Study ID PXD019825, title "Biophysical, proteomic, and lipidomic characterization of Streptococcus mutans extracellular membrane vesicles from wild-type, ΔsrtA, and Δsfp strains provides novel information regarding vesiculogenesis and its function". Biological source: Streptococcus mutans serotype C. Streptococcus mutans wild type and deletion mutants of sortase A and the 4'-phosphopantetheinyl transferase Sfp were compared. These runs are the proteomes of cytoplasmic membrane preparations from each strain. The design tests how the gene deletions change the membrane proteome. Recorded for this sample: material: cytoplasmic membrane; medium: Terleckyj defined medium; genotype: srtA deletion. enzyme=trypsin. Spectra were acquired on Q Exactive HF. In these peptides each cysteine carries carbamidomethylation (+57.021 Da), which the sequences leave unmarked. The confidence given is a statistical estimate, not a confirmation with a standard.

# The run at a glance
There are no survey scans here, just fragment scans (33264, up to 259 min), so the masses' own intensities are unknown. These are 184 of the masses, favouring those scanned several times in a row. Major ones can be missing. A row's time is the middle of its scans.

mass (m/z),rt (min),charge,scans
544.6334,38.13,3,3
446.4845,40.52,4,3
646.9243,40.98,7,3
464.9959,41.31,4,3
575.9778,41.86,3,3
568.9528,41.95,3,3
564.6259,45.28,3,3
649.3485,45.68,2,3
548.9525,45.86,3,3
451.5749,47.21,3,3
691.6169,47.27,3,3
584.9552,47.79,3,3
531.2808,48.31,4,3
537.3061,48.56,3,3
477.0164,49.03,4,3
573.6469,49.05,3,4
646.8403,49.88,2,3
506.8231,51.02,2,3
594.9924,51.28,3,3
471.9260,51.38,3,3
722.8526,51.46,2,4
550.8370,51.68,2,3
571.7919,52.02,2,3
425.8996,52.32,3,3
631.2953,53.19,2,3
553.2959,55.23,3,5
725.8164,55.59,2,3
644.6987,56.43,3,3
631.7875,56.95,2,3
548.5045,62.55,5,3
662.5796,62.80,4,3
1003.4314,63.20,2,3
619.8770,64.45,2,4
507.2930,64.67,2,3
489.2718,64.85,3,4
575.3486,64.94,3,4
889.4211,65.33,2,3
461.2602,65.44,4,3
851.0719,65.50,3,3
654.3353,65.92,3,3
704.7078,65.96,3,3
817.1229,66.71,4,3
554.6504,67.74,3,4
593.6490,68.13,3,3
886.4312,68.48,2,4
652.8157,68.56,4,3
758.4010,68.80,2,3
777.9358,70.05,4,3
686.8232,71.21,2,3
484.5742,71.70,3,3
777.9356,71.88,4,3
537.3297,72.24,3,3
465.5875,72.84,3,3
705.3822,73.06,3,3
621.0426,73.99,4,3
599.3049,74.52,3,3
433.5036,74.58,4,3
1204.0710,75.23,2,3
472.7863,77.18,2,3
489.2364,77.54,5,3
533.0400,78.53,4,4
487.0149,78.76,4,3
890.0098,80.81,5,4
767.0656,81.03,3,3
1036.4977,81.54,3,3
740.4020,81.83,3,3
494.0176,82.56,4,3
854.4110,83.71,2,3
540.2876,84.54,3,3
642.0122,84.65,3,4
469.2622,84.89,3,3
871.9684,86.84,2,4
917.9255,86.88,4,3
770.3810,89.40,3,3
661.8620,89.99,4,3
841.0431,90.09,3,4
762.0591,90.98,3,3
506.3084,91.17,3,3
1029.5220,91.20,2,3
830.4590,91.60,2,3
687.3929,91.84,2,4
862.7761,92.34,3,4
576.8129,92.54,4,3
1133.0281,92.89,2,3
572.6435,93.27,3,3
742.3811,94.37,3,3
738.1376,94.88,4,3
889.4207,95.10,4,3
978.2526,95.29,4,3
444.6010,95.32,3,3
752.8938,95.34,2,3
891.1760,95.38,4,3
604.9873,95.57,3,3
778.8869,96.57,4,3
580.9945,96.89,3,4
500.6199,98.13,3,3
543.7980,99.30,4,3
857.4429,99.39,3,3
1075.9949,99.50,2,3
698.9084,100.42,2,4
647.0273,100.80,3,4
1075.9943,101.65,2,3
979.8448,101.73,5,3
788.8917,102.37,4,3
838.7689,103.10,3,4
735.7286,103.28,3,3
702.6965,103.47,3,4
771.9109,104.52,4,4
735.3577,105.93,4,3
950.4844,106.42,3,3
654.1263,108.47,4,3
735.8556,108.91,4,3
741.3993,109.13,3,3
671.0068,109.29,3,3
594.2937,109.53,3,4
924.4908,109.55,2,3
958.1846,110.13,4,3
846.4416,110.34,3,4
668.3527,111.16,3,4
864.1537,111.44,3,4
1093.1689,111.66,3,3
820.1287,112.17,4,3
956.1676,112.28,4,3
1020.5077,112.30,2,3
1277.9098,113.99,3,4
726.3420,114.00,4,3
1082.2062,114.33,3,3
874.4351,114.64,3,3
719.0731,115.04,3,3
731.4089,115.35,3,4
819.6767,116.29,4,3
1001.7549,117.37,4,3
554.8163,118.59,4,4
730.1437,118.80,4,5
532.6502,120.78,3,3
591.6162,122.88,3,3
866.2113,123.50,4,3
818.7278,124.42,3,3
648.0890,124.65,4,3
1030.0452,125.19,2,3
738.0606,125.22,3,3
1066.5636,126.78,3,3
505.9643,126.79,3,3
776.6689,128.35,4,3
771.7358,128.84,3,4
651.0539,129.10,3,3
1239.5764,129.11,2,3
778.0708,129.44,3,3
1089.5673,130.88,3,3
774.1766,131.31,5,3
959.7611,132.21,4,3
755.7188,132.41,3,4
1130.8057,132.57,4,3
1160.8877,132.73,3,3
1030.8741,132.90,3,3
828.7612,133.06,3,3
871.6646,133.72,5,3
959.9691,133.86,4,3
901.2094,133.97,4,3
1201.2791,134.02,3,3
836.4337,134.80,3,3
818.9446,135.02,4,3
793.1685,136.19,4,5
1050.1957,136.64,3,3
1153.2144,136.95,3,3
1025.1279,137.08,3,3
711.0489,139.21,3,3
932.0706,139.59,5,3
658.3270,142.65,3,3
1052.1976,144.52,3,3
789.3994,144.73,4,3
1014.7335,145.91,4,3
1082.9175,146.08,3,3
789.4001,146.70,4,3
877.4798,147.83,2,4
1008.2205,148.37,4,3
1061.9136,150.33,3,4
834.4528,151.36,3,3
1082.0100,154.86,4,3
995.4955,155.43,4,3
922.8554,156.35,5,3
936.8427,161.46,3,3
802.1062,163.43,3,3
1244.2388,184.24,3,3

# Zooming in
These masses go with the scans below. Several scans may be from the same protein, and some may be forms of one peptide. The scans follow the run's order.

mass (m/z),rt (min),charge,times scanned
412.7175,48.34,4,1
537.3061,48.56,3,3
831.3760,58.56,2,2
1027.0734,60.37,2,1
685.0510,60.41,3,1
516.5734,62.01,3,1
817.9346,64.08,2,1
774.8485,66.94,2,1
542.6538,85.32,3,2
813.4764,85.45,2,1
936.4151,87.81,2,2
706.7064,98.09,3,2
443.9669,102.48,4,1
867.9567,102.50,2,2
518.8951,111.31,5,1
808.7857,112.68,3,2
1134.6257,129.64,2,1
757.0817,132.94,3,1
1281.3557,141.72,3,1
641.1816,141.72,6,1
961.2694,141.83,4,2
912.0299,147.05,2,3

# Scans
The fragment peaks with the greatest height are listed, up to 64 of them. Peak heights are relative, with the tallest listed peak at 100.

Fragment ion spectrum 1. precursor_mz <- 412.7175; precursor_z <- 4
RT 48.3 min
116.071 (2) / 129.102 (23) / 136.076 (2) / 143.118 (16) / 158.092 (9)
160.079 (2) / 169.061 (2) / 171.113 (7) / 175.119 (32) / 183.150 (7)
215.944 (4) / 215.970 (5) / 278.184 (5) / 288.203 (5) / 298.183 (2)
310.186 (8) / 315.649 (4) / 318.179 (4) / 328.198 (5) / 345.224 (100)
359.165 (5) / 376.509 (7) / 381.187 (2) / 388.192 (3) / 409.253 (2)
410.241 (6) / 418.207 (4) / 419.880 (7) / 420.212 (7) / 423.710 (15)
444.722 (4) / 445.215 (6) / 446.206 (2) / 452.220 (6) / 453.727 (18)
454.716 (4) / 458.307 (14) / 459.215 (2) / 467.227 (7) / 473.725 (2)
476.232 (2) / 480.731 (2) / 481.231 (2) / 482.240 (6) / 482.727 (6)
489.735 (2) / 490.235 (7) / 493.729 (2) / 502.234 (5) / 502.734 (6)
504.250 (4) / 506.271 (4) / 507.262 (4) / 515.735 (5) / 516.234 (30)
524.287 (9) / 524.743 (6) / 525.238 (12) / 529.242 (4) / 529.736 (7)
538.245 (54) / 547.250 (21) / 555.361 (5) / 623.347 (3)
Rank 1: no peptide assigned

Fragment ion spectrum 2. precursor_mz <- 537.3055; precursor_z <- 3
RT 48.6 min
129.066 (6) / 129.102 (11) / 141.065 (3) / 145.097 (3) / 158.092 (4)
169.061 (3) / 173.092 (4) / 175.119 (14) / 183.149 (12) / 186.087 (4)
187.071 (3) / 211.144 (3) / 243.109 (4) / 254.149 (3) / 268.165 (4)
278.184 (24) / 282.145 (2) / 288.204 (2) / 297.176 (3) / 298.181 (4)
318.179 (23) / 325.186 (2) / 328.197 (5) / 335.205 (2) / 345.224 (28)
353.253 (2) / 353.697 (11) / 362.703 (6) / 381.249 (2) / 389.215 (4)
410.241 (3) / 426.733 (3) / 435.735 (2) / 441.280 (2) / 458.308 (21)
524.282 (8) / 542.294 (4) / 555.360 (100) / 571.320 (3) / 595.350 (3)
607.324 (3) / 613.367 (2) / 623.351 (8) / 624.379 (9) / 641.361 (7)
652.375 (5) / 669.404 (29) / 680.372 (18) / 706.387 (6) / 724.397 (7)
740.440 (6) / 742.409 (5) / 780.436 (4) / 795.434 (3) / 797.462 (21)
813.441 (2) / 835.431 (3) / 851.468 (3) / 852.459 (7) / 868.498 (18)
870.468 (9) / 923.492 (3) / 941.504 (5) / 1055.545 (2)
Rank 1: EGLKNVTAGANPIGIR (99%)
Source protein: Chaperonin GroEL (groEL, Q8CWW6)
What each peak is: 129.066: int AG, 145.097: int TA-CO, 158.092: y1-NH3+, 169.061: b2-H2O+, 173.092: int TA, 175.119: y1+, 183.149: int PI-CO, 186.087: int AN, 187.071: b2+, 211.144: int PI, 243.109: int GAN, 268.165: int PIG, 278.184: y5++, 282.145: b3-H2O+, 288.204: y2+, 325.186: int NPI, 328.197: y3-NH3+, 335.205: y6++, 345.224: y3+, 362.703: b7-H2O++, 381.249: int PIGI, 410.241: b4-H2O+, 426.733: b9-H2O++, 435.735: b9++, 441.280: y4-NH3+, 458.308: y4+, 524.282: b5-H2O+, 542.294: b5+, 555.360: y5+, 613.367: a6+, 623.351: b6-H2O+, 641.361: b6+, 652.375: y6-NH3+, 669.404: y6+, 724.397: b7-H2O+, 740.440: y7+, 742.409: b7+, 780.436: y8-NH3+, 795.434: b8-H2O+, 797.462: y8+, 813.441: b8+, 851.468: y9-NH3+, 852.459: b9-H2O+, 868.498: y9+, 870.468: b9+, 923.492: b10-H2O+, 941.504: b10+, 1055.545: b11+

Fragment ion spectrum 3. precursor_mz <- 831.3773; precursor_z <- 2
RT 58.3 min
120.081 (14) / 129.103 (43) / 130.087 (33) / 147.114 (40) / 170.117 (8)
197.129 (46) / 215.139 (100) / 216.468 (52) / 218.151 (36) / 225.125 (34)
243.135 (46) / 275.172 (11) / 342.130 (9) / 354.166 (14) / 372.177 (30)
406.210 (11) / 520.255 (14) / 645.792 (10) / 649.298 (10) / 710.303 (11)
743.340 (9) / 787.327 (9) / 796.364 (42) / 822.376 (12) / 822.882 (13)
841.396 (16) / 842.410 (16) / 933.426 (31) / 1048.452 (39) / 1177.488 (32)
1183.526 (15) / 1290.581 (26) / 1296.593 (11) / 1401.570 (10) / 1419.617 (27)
Rank 1: EIELEDHFENMGAK (99%)
Source protein: Chaperonin GroEL (groEL, Q8CWW6)
What each peak is: 120.081: immonium F, 129.103: y1-H2O+, 130.087: y1-NH3+, 147.114: y1+, 215.139: a2+, 218.151: y2+, 225.125: b2-H2O+, 243.135: b2+, 275.172: y3+, 354.166: b3-H2O+, 372.177: b3+, 406.210: y4+, 520.255: y5+, 645.792: y11++, 649.298: y6+, 710.303: y12++, 796.364: y7+, 822.376: parent-H2O++, 822.882: parent-H2O++ iso1, 933.426: y8+, 1048.452: y9+, 1177.488: y10+, 1290.581: y11+, 1419.617: y12+

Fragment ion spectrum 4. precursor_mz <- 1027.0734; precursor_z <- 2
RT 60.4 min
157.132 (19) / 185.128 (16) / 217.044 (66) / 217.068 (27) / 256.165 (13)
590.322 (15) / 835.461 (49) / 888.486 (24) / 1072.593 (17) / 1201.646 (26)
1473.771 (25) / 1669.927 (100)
Rank 1: AIAQPVSGKEAIAQVAAVSSR (90%)
Source protein: Chaperonin GroEL (groEL, Q8CWW6)
What each peak is: 157.132: a2+, 185.128: b2+, 256.165: b3+, 590.322: y6+, 835.461: y17++, 888.486: y9+, 1072.593: y11+, 1201.646: y12+, 1669.927: y17+

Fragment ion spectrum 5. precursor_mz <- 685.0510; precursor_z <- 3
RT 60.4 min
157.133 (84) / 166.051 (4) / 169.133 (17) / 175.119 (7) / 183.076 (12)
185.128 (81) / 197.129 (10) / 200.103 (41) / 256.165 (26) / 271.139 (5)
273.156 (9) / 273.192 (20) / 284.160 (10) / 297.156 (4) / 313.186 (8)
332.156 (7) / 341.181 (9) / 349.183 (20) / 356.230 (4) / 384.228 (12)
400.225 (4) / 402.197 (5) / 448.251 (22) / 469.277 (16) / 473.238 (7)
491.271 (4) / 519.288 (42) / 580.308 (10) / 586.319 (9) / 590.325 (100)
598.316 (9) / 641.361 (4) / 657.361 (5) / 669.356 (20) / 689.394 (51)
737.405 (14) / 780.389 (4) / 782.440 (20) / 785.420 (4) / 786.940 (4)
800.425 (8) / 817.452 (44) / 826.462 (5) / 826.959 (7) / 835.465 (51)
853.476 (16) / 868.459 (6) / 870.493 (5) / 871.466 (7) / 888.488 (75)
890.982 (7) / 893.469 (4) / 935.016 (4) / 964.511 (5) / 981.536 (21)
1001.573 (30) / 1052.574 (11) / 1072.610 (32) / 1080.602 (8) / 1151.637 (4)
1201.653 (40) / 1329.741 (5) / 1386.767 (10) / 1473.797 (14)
Same neutral mass as scan 4, in a different charge state and at about the same time. Shared peaks include that scan's b2+, b3+, y6+, y9+, y11+, y12+ and y17++.
Rank 1: AIAQPVSGKEAIAQVAAVSSR (99%)
Source protein: Chaperonin GroEL (groEL, Q8CWW6)
What each peak is: 157.133: a2+, 169.133: int PV-CO, 175.119: y1+, 185.128: b2+, 197.129: int PV, 200.103: int AQ, 256.165: b3+, 273.156: int SGK, 284.160: int PVS, 297.156: int AQP, 313.186: int IAQ, 332.156: y3-NH3+, 341.181: int PVSG, 349.183: y3+, 356.230: a4+, 384.228: b4+, 400.225: y8-H2O++, 402.197: int SGKE, 448.251: y4+, 469.277: int PVSGK, 491.271: b10++, 519.288: y5+, 590.325: y6+, 598.316: int PVSGKE, 689.394: y7+, 737.405: y15++, 786.940: y16++, 800.425: y8-NH3+, 817.452: y8+, 826.462: y17-H2O++, 826.959: y17-NH3++, 835.465: y17++, 871.466: y9-NH3+, 888.488: y9+, 890.982: y18-NH3++, 935.016: y19++, 964.511: b10-NH3+, 981.536: b10+, 1001.573: y10+, 1052.574: b11+, 1072.610: y11+, 1201.653: y12+, 1329.741: y13+, 1386.767: y14+, 1473.797: y15+

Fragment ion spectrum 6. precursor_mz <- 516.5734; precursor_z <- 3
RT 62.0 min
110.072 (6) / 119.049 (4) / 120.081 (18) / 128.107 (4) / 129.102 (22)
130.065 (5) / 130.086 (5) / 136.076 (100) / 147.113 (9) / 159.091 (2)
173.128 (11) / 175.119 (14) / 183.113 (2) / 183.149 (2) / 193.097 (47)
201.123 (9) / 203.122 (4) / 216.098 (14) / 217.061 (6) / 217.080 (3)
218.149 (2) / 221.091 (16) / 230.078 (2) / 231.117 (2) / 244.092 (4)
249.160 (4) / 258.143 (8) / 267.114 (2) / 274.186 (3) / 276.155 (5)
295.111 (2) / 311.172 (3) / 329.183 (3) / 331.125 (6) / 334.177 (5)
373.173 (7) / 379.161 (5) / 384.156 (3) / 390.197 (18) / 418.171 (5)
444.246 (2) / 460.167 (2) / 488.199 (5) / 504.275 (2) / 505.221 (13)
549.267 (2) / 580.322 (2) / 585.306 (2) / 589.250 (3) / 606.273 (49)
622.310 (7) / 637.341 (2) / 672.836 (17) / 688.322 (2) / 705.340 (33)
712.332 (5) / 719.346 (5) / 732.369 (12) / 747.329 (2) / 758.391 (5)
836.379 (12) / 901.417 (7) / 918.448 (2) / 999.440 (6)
Rank 1: GYLSQYMVTDNEK (99%)
Source protein: Chaperonin GroEL (groEL, Q8CWW6)
What each peak is: 129.102: y1-H2O+, 130.086: y1-NH3+, 136.076: immonium Y, 147.113: y1+, 173.128: int LS-CO, 183.113: int LS-H2O, 193.097: a2+, 201.123: int LS, 203.122: int MV-CO, 216.098: int SQ, 217.080: int TD, 221.091: b2+, 230.078: int DN, 231.117: int MV, 244.092: int NE, 258.143: y2-H2O+, 267.114: int YM-CO, 276.155: y2+, 295.111: int YM, 311.172: int LSQ-H2O, 329.183: int LSQ, 331.125: int TDN, 334.177: b3+, 373.173: y3-NH3+, 379.161: int SQY, 390.197: y3+, 460.167: int TDNE, 488.199: y4-NH3+, 505.221: y4+, 549.267: b5+, 589.250: y5-NH3+, 606.273: y5+, 705.340: y6+, 712.332: b6+, 836.379: y7+, 999.440: y8+

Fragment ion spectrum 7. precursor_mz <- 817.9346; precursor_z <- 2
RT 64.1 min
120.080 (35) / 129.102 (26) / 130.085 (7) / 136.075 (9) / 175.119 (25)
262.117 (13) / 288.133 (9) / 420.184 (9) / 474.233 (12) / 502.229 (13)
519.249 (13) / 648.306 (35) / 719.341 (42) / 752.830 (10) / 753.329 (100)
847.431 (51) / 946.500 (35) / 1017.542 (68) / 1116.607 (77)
Rank 1: GTFNVVAVKAPGFGDR (99%)
Source protein: Chaperonin GroEL (groEL, Q8CWW6)
What each peak is: 120.080: immonium F, 175.119: y1+, 262.117: int FN, 288.133: b3-H2O+, 420.184: b4+, 502.229: b5-NH3+, 519.249: b5+, 648.306: y6+, 719.341: y7+, 847.431: y8+, 946.500: y9+, 1017.542: y10+, 1116.607: y11+

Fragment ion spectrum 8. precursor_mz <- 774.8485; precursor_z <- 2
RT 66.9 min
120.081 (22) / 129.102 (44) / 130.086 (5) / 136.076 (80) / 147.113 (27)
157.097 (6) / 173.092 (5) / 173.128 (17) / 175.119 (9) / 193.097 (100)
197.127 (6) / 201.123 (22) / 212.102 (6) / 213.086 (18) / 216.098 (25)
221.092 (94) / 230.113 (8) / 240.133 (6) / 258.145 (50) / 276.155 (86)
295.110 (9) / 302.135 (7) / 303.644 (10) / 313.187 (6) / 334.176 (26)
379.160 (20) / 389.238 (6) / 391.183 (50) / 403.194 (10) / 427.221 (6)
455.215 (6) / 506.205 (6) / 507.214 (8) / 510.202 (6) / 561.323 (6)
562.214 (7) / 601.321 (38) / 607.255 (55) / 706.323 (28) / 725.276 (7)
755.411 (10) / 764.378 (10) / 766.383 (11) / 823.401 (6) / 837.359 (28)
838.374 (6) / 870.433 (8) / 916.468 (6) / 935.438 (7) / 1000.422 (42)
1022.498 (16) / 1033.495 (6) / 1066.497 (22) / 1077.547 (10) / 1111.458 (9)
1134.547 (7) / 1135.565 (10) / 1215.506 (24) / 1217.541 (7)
Against scan 6, the neutral mass is about 0.98 Da heavier. Recurring here: that scan's b2+, b3+, y1+ and y2+. Moved by the same mass: that scan's y3+ to 391.183, y4+ to 506.205, y5+ to 607.255, y6+ to 706.323, y7+ to 837.359.
Rank 1: GYLSQYMVTDN(+0.98)EK (99%)
Source protein: Chaperonin GroEL (groEL, Q8CWW6)
What each peak is: 129.102: y1-H2O+, 130.086: y1-NH3+, 136.076: immonium Y, 147.113: y1+, 173.128: int LS-CO, 193.097: a2+, 201.123: int LS, 216.098: int SQ, 221.092: b2+, 258.145: y2-H2O+, 276.155: y2+, 295.110: int YM, 334.176: b3+, 379.160: int SQY, 391.183: y3+, 403.194: b4-H2O+, 506.205: y4+, 510.202: int SQYM, 607.255: y5+, 706.323: y6+, 837.359: y7+, 1000.422: y8+, 1111.458: y9-NH3+, 1215.506: y10+

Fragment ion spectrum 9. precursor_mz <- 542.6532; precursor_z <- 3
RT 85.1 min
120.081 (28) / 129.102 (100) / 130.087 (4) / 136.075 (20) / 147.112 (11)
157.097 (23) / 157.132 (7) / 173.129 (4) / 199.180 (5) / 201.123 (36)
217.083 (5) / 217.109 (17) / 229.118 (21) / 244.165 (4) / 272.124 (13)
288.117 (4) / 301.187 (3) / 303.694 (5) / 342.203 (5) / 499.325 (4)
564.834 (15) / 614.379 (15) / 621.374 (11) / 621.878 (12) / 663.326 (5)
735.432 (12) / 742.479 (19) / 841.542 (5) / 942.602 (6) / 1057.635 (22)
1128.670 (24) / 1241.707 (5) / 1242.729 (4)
Rank 1: GVDILADTVKVTLGPK (99%)
Source protein: Chaperonin GroEL (groEL, Q8CWW6)
What each peak is: 129.102: a2+, 130.087: y1-NH3+, 147.112: y1+, 157.097: b2+, 173.129: int TV-CO, 201.123: int TV, 217.083: int DT, 229.118: int DI, 244.165: y2+, 272.124: b3+, 288.117: int ADT, 301.187: y3+, 342.203: int DIL, 564.834: y11++, 614.379: y6+, 621.374: y12++, 621.878: y12++ iso1, 735.432: y14++, 742.479: y7+, 841.542: y8+, 942.602: y9+, 1057.635: y10+, 1128.670: y11+

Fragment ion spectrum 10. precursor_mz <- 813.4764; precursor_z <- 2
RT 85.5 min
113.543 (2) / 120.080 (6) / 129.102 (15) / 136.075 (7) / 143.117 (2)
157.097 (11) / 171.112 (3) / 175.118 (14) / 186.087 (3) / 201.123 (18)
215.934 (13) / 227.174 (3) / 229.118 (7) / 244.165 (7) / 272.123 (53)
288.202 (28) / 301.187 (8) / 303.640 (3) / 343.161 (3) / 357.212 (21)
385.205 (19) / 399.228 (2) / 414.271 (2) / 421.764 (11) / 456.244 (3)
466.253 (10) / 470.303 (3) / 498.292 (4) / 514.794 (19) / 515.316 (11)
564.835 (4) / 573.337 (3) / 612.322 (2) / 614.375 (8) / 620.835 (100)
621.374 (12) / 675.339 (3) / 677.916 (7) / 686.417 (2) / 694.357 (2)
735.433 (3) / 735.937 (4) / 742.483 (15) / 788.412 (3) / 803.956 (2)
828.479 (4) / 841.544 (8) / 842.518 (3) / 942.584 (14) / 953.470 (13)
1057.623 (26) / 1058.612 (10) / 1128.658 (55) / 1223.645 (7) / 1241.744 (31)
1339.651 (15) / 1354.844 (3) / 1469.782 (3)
Same neutral mass as scan 9, at another charge and at about the same time. Shared peaks include scan 9's y7+, y8+, y9+, y10+, y11+, y11++, y12++ and y14++.
Rank 1: GVDILADTVKVTLGPK (99%)
Source protein: Chaperonin GroEL (groEL, Q8CWW6)
What each peak is: 129.102: a2+, 143.117: int LG-CO, 157.097: b2+, 171.112: int LG, 201.123: int TV, 227.174: int IL, 229.118: int DI, 244.165: y2+, 272.123: b3+, 301.187: y3+, 357.212: a4+, 385.205: b4+, 414.271: y4+, 498.292: b5+, 515.316: y5+, 564.835: y11++, 621.374: y12++, 677.916: y13++, 735.433: y14++, 735.937: y14++ iso1, 742.483: y7+, 841.544: y8+, 942.584: y9+, 1057.623: y10+, 1128.658: y11+, 1241.744: y12+, 1354.844: y13+

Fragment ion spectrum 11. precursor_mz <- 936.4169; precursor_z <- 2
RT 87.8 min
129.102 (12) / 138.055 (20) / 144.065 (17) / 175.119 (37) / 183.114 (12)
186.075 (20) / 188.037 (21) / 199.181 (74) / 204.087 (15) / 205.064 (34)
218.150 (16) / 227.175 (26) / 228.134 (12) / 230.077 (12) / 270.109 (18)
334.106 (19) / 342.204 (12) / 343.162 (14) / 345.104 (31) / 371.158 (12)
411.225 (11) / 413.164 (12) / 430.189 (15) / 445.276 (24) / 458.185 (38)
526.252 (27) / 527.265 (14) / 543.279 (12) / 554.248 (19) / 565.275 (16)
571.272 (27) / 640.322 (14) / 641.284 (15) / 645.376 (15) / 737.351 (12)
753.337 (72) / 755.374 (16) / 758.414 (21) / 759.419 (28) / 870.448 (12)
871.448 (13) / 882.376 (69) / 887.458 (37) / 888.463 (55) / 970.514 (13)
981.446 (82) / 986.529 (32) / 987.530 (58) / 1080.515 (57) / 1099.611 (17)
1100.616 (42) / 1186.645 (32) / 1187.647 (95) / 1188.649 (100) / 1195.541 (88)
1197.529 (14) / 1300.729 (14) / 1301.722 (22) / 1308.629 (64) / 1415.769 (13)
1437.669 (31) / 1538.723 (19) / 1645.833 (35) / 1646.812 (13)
Rank 1: GM(+15.99)ETELDVVEGMQFDR (90%)
Source protein: Chaperonin GroEL (groEL, Q8CWW6)
What each peak is: 175.119: y1+, 205.064: b2+, 270.109: b3-CH4SO+, 334.106: b3+, 371.158: b4-CH4SO+, 565.275: y4+, 753.337: y6+, 882.376: y7+, 981.446: y8+, 1080.515: y9+, 1195.541: y10+, 1308.629: y11+, 1437.669: y12+, 1538.723: y13+
Likely interfering peptide: IIDDNLSLVENAQNLAK [z=2] - 218.150: y2+, 227.175: b2+, 342.204: b3+, 445.276: y4+, 571.272: b5+, 758.414: y7+, 887.458: y8+, 986.529: y9+, 1099.611: y10+, 1186.645: y11+

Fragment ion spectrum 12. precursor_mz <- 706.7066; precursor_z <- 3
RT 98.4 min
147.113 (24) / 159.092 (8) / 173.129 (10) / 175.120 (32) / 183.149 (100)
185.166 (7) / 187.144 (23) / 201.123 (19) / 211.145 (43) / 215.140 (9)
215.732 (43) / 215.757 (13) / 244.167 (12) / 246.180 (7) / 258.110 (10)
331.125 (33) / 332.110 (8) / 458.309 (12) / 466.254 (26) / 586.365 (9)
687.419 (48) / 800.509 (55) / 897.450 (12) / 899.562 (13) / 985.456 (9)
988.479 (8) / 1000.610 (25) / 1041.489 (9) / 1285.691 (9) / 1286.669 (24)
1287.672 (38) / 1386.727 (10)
Rank 1: TNDIAGDGTTTATVLTQAIVR (90%)
Source protein: Chaperonin GroEL (groEL, Q8CWW6)
What each peak is: 175.120: y1+, 331.125: b3+, 458.309: y4+, 586.365: y5+, 687.419: y6+, 800.509: y7+, 899.562: y8+, 1000.610: y9+

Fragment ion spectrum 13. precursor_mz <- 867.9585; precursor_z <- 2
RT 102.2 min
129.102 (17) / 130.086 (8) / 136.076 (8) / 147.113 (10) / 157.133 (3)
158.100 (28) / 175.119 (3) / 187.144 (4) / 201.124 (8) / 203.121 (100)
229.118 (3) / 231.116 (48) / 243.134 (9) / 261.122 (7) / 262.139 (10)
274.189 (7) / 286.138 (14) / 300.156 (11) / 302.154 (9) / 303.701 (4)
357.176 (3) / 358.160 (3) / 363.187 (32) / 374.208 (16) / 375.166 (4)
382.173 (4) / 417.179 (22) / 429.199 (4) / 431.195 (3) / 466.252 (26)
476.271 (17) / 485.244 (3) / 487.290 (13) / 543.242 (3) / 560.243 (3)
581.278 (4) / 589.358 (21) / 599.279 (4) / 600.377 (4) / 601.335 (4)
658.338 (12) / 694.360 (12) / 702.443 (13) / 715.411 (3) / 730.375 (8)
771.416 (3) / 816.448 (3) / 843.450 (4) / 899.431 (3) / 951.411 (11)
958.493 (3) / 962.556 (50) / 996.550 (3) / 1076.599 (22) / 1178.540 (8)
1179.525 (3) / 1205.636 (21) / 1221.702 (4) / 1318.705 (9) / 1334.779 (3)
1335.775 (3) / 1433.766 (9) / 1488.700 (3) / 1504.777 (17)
Rank 1: MVADLENPYLLITDK (90%)
Source protein: Chaperonin GroEL (groEL, Q8CWW6)
What each peak is: 129.102: y1-H2O+, 130.086: y1-NH3+, 136.076: immonium Y, 147.113: y1+, 201.124: int DL-CO, 203.121: a2+, 229.118: int DL, 231.116: b2+, 243.134: int LE, 261.122: int PY, 262.139: y2+, 286.138: int VAD, 300.156: int ADL, 302.154: b3+, 357.176: int LEN, 358.160: int DLE, 363.187: y3+, 374.208: int PYL, 375.166: int NPY, 417.179: b4+, 429.199: int ADLE, 476.271: y4+, 487.290: int PYLL, 589.358: y5+, 600.377: int PYLLI, 702.443: y6+, 962.556: y8+, 1076.599: y9+, 1205.636: y10+, 1433.766: y12+, 1504.777: y13+

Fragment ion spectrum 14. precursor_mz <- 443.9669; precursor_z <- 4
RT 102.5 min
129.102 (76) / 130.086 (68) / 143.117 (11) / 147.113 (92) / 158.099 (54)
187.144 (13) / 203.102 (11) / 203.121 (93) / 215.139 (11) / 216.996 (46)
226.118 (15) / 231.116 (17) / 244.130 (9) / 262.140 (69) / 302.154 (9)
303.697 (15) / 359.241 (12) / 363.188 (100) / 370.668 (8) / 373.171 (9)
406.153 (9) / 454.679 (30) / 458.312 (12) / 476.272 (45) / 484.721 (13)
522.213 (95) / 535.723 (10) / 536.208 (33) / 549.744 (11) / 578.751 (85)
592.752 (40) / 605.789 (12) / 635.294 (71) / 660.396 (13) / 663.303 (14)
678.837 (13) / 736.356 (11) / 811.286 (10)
Compared with scan 13, this peptide measures about 37.94 Da heavier. Shared peaks include that scan's b2+, b3+, y1+, y2+, y3+ and y4+.
Rank 1: MVADLENPYLLITDK plus a calcium ion in place of two protons (+37.947 Da), site not determined (90%)
Source protein: Chaperonin GroEL (groEL, Q8CWW6)
What each peak is: 129.102: y1-H2O+, 130.086: y1-NH3+, 147.113: y1+, 187.144: int IT-CO, 203.121: a2+, 215.139: int IT, 231.116: b2+, 244.130: y2-H2O+, 262.140: y2+, 302.154: b3+, 363.188: y3+, 476.272: y4+, 678.837: y11++, 736.356: y12++

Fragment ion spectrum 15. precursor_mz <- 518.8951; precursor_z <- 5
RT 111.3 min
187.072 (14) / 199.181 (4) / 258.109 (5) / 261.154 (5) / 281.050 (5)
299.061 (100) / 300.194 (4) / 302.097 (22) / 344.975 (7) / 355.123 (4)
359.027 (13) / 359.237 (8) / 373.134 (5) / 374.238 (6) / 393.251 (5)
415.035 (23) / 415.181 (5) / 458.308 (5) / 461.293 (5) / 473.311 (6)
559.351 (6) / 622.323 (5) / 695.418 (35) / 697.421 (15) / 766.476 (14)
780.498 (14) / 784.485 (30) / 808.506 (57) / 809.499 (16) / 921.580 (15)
Rank 1: TNRPLLIIADDVDGEALPTLVLNK (90%)
Source protein: Chaperonin GroEL (groEL, Q8CWW6)
What each peak is: 258.109: int GEA, 261.154: y2+, 302.097: int ADD, 373.134: int DGEA, 374.238: y3+, 415.181: int IADD, 461.293: b8++, 473.311: y4+, 695.418: b6+, 766.476: y7-H2O+, 784.485: y7+, 808.506: b7+, 921.580: b8+

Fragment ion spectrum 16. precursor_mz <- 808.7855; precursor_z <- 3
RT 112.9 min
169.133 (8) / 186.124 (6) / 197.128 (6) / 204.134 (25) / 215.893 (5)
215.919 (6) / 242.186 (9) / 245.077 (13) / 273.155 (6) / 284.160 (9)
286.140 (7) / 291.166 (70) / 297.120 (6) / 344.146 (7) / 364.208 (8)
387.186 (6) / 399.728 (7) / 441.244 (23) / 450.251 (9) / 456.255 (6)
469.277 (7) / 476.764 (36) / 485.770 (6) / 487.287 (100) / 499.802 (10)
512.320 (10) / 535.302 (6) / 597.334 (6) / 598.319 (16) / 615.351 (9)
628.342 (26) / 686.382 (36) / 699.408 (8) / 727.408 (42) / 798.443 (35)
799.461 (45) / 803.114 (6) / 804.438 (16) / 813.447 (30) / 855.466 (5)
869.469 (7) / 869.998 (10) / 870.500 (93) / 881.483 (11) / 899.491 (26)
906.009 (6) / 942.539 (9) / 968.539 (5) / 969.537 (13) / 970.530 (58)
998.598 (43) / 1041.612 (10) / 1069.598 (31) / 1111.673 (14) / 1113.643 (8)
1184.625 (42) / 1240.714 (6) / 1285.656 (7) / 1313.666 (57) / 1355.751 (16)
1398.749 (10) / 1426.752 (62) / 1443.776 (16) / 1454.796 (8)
Rank 1: RGIETAVATAVDELKAIAQPVSGK (99%)
Source protein: Chaperonin GroEL (groEL, Q8CWW6)
What each peak is: 169.133: int PV-CO, 186.124: y2-H2O+, 197.128: int PV, 204.134: y2+, 242.186: int LK, 245.077: int DE, 273.155: y3-H2O+, 284.160: int PVS, 286.140: int AVD, 291.166: y3+, 344.146: int VDE, 364.208: b7++, 387.186: int TAVD, 399.728: b8++, 441.244: b9-H2O++, 450.251: b9++, 456.255: b4+, 469.277: y5-H2O+, 476.764: b10-H2O++, 485.770: b10++, 487.287: y5+, 499.802: y10++, 535.302: b11++, 597.334: y6-H2O+, 598.319: y6-NH3+, 615.351: y6+, 628.342: b6+, 686.382: y7+, 699.408: a7+, 727.408: b7+, 798.443: b8+, 799.461: y8+, 803.114: parent-NH3+++, 804.438: b16-H2O++, 813.447: b16++, 869.998: b17++, 870.500: y9+, 881.483: b9-H2O+, 899.491: b9+, 942.539: a10+, 969.537: b19++, 970.530: b10+, 998.598: y10+, 1069.598: b11+, 1111.673: y11+, 1184.625: b12+, 1240.714: y12+, 1313.666: b13+, 1355.751: y13+, 1398.749: a14+, 1426.752: b14+

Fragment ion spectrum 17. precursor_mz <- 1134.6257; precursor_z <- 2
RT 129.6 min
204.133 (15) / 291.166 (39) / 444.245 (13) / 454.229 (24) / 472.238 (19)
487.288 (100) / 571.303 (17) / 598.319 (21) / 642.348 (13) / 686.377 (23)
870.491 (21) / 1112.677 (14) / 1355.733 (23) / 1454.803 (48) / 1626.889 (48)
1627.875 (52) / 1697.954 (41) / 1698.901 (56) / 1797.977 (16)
Relative to scan 16, this peptide measures about 156.10 Da lighter. Shared peaks include that scan's y2+, y3+, y5+, y7+, y9+ and y13+. Shifted by that mass: that scan's b6+ to 472.238 (b5+ here), b7+ to 571.303 (b6+ here), b8+ to 642.348 (b7+ here).
Rank 1: GIETAVATAVDELKAIAQPVSGK (90%)
Source protein: Chaperonin GroEL (groEL, Q8CWW6)
What each peak is: 204.133: y2+, 291.166: y3+, 444.245: a5+, 454.229: b5-H2O+, 472.238: b5+, 487.288: y5+, 571.303: b6+, 598.319: y6-NH3+, 642.348: b7+, 686.377: y7+, 870.491: y9+, 1355.733: y13+, 1454.803: y14+, 1626.889: y16+, 1697.954: y17+

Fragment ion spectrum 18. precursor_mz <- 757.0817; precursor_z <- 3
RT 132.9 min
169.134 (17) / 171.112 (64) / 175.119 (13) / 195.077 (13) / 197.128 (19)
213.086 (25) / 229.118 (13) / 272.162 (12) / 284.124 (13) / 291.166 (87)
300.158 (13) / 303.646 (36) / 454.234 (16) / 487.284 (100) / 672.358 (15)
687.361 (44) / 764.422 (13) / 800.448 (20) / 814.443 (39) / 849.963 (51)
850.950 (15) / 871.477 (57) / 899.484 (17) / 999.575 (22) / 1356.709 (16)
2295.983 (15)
Against scan 17, this peptide measures about 0.99 Da heavier. Shared peaks include that scan's y3+ and y5+. Moved by the same mass: that scan's y7+ to 687.361, y9+ to 871.477, y13+ to 1356.709.
Rank 1: GIETAVATAVDELKAIAQ(+0.98)PVSGK (98%)
Source protein: Chaperonin GroEL (groEL, Q8CWW6)
What each peak is: 169.134: int PV-CO, 171.112: b2+, 197.128: int PV, 272.162: a3+, 291.166: y3+, 300.158: b3+, 454.234: b5-H2O+, 487.284: y5+, 687.361: y7+, 800.448: y8+, 814.443: b9+, 849.963: y17++, 871.477: y9+, 899.484: y18++, 999.575: y10+, 1356.709: y13+

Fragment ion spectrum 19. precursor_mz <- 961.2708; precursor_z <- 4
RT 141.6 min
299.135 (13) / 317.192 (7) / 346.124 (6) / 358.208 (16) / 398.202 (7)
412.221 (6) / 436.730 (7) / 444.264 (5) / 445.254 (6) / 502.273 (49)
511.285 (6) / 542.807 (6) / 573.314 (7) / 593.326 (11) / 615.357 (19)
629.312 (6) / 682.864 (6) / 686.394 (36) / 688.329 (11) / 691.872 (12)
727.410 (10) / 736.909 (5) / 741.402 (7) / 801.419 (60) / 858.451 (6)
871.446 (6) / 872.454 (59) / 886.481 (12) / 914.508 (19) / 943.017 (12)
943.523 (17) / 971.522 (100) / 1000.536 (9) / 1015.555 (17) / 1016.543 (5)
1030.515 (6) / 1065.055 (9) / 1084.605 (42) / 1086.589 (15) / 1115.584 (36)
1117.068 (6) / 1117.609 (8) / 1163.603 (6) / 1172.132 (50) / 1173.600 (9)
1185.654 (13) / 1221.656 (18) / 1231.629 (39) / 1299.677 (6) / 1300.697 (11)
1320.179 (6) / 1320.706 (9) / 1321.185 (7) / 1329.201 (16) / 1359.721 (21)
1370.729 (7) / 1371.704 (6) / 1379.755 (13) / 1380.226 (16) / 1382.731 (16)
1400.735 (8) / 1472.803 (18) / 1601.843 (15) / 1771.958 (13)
Rank 1: KAMLEDIAVLTGGTVITEDLGLELKDTTIDALGQAAR (99%)
Source protein: Chaperonin GroEL (groEL, Q8CWW6)
What each peak is: 317.192: y3+, 346.124: int TED, 436.730: b8++, 444.264: b4+, 445.254: y4+, 502.273: y5+, 542.807: b10++, 573.314: b5+, 593.326: b11++, 615.357: y6+, 686.394: y7+, 688.329: b6+, 691.872: b14-H2O++, 736.909: y14++, 741.402: b15-H2O++, 801.419: b7+, 872.454: b8+, 886.481: y17++, 914.508: y9+, 943.017: y18++, 943.523: a9+, 971.522: b9+, 1000.536: y19++, 1015.555: y10+, 1065.055: y20++, 1084.605: b10+, 1115.584: y21++, 1163.603: y22-NH3++, 1172.132: y22++, 1185.654: b11+, 1221.656: y23++, 1231.629: y12+, 1300.697: y25++, 1320.179: y26-H2O++, 1320.706: y26-NH3++, 1329.201: y26++, 1359.721: y13+, 1370.729: y27-H2O++, 1382.731: b14-H2O+, 1400.735: b14+, 1472.803: y14+, 1601.843: y15+, 1771.958: y17+

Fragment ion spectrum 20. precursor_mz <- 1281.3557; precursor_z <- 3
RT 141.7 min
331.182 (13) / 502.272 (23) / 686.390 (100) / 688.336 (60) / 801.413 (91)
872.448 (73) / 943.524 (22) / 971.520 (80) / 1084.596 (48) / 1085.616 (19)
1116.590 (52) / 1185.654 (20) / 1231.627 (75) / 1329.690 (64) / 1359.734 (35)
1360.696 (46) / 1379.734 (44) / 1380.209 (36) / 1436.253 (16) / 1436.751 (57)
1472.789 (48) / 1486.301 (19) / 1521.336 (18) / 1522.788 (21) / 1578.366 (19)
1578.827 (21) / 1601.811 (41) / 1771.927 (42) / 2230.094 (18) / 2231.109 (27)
Same neutral mass as scan 19, in a different charge state and at about the same time. The peaks in common include that scan's b10+, b11+, y5+, y7+, y12+, y13+, y14+ and y17+.
Rank 1: KAMLEDIAVLTGGTVITEDLGLELKDTTIDALGQAAR (90%)
Source protein: Chaperonin GroEL (groEL, Q8CWW6)
What each peak is: 331.182: b3+, 502.272: y5+, 686.390: y7+, 688.336: b6+, 801.413: b7+, 872.448: b8+, 943.524: a9+, 971.520: b9+, 1084.596: b10+, 1116.590: y11+, 1185.654: b11+, 1231.627: y12+, 1359.734: y13+, 1379.734: y27++, 1436.253: y28++, 1472.789: y14+, 1521.336: b29++, 1578.827: b30++, 1771.927: y17+

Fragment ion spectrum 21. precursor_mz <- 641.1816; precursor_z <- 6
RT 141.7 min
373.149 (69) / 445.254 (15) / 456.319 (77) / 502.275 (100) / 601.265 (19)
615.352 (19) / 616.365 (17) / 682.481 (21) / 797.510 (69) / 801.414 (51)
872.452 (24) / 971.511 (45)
The same neutral mass as scan 20, at another charge and at about the same time. Shared peaks include scan 20's b7+, b8+, b9+ and y5+.
Rank 1: KAMLEDIAVLTGGTVITEDLGLELKDTTIDALGQAAR (60%)
Source protein: Chaperonin GroEL (groEL, Q8CWW6), if the peptide is right
What each peak is: 445.254: y4+, 502.275: y5+, 615.352: y6+, 801.414: b7+, 872.452: b8+, 971.511: b9+

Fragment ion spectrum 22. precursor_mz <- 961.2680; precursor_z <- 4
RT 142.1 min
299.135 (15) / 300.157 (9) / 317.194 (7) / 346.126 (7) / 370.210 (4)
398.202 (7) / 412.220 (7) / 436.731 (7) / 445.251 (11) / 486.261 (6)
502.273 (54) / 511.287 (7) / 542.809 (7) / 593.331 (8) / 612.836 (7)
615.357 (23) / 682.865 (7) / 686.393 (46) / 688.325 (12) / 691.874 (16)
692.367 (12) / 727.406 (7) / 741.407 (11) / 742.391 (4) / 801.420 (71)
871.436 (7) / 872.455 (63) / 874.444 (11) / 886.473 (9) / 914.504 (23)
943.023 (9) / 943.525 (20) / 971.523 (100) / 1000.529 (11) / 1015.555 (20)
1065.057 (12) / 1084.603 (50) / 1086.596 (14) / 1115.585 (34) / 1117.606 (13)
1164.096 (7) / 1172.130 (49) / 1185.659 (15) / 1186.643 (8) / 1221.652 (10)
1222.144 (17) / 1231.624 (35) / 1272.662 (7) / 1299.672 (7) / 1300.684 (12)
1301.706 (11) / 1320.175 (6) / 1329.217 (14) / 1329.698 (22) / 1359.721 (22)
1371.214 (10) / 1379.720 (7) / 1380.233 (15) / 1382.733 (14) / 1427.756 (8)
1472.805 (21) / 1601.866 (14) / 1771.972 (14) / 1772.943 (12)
The same neutral mass as scan 20, at another charge and at about the same time. Shared peaks include scan 20's b10+, b11+, y5+, y7+, y12+, y13+, y14+ and y27++.
Rank 1: KAMLEDIAVLTGGTVITEDLGLELKDTTIDALGQAAR (99%)
Source protein: Chaperonin GroEL (groEL, Q8CWW6)
What each peak is: 300.157: int DIA, 317.194: y3+, 346.126: int TED, 370.210: int ALGQ, 436.731: b8++, 445.251: y4+, 486.261: b9++, 502.273: y5+, 542.809: b10++, 593.331: b11++, 612.836: b12-H2O++, 615.357: y6+, 686.393: y7+, 688.325: b6+, 691.874: b14-H2O++, 692.367: b14-NH3++, 741.407: b15-H2O++, 801.420: b7+, 872.455: b8+, 886.473: y17++, 914.504: y9+, 943.023: y18++, 943.525: a9+, 971.523: b9+, 1000.529: y19++, 1015.555: y10+, 1065.057: y20++, 1084.603: b10+, 1115.585: y21++, 1172.130: y22++, 1185.659: b11+, 1221.652: y23++, 1222.144: y23++ iso1, 1231.624: y12+, 1300.684: y25++, 1320.175: y26-H2O++, 1329.217: y26++, 1359.721: y13+, 1371.214: y27-NH3++, 1379.720: y27++, 1380.233: y27++ iso1, 1382.733: b14-H2O+, 1427.756: y28-NH3++, 1472.805: y14+, 1601.866: y15+, 1771.972: y17+

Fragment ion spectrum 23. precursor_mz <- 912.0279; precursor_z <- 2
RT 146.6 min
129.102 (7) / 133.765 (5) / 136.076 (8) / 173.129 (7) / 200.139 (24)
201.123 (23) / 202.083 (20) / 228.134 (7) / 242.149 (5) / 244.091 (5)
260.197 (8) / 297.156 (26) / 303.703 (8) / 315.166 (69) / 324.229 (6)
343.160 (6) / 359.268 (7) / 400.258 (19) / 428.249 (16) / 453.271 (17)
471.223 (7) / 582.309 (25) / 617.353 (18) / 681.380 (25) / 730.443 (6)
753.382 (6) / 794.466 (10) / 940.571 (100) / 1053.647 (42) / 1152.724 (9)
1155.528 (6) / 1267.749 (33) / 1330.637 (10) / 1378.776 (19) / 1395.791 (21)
Rank 1: ISNIQDVLPLLEEVLK (99%)
Source protein: Chaperonin GroEL (groEL, Q8CWW6)
What each peak is: 129.102: y1-H2O+, 173.129: a2+, 200.139: int NI-CO, 201.123: b2+, 202.083: int SN, 228.134: int NI, 242.149: int IQ, 244.091: int QD, 260.197: y2+, 297.156: b3-H2O+, 315.166: b3+, 324.229: int LPL, 343.160: int QDV, 359.268: y3+, 400.258: a4+, 428.249: b4+, 453.271: int PLLE, 471.223: int NIQD, 582.309: int PLLEE, 617.353: y5+, 681.380: int PLLEEV, 730.443: y6+, 753.382: b7-NH3+, 940.571: y8+, 1053.647: y9+, 1152.724: y10+, 1267.749: y11+, 1378.776: y12-NH3+, 1395.791: y12+

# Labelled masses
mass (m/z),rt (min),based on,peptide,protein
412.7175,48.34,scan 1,unlabelled,-
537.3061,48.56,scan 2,EGLKNVTAGANPIGIR,groEL
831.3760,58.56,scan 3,EIELEDHFENMGAK,groEL
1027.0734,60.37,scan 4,AIAQPVSGKEAIAQVAAVSSR,groEL
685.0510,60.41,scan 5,AIAQPVSGKEAIAQVAAVSSR,groEL
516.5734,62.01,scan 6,GYLSQYMVTDNEK,groEL
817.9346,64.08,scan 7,GTFNVVAVKAPGFGDR,groEL
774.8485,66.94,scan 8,GYLSQYMVTDN(+0.98)EK,groEL
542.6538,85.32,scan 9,GVDILADTVKVTLGPK,groEL
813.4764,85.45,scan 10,GVDILADTVKVTLGPK,groEL
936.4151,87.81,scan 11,GM(+15.99)ETELDVVEGMQFDR,groEL
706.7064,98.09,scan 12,TNDIAGDGTTTATVLTQAIVR,groEL
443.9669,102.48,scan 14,"MVADLENPYLLITDK and a calcium ion in place of two protons (+37.947 Da), position not fixed by the fragments",groEL
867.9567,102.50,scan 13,MVADLENPYLLITDK,groEL
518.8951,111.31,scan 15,TNRPLLIIADDVDGEALPTLVLNK,groEL
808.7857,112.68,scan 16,RGIETAVATAVDELKAIAQPVSGK,groEL
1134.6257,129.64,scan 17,GIETAVATAVDELKAIAQPVSGK,groEL
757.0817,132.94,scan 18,GIETAVATAVDELKAIAQ(+0.98)PVSGK,groEL
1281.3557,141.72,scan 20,KAMLEDIAVLTGGTVITEDLGLELKDTTIDALGQAAR,groEL
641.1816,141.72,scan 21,KAMLEDIAVLTGGTVITEDLGLELKDTTIDALGQAAR (uncertain),"groEL, if the peptide is right"
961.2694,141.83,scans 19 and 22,KAMLEDIAVLTGGTVITEDLGLELKDTTIDALGQAAR,groEL
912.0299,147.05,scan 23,ISNIQDVLPLLEEVLK,groEL

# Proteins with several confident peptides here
- Scans 2, 3, 4, 5, 6, 7, 8, 9, 10, 11, 12, 13, 14, 15, 16, 17, 18, 19, 20, 22 and 23: 14 peptides of Chaperonin GroEL (groEL, Q8CWW6). These scans cover residues 18-33, 58-71, 80-152, 180-223, 225-264, 267-282 and 284-320 of its 542 residues. Scan 21 may belong here too.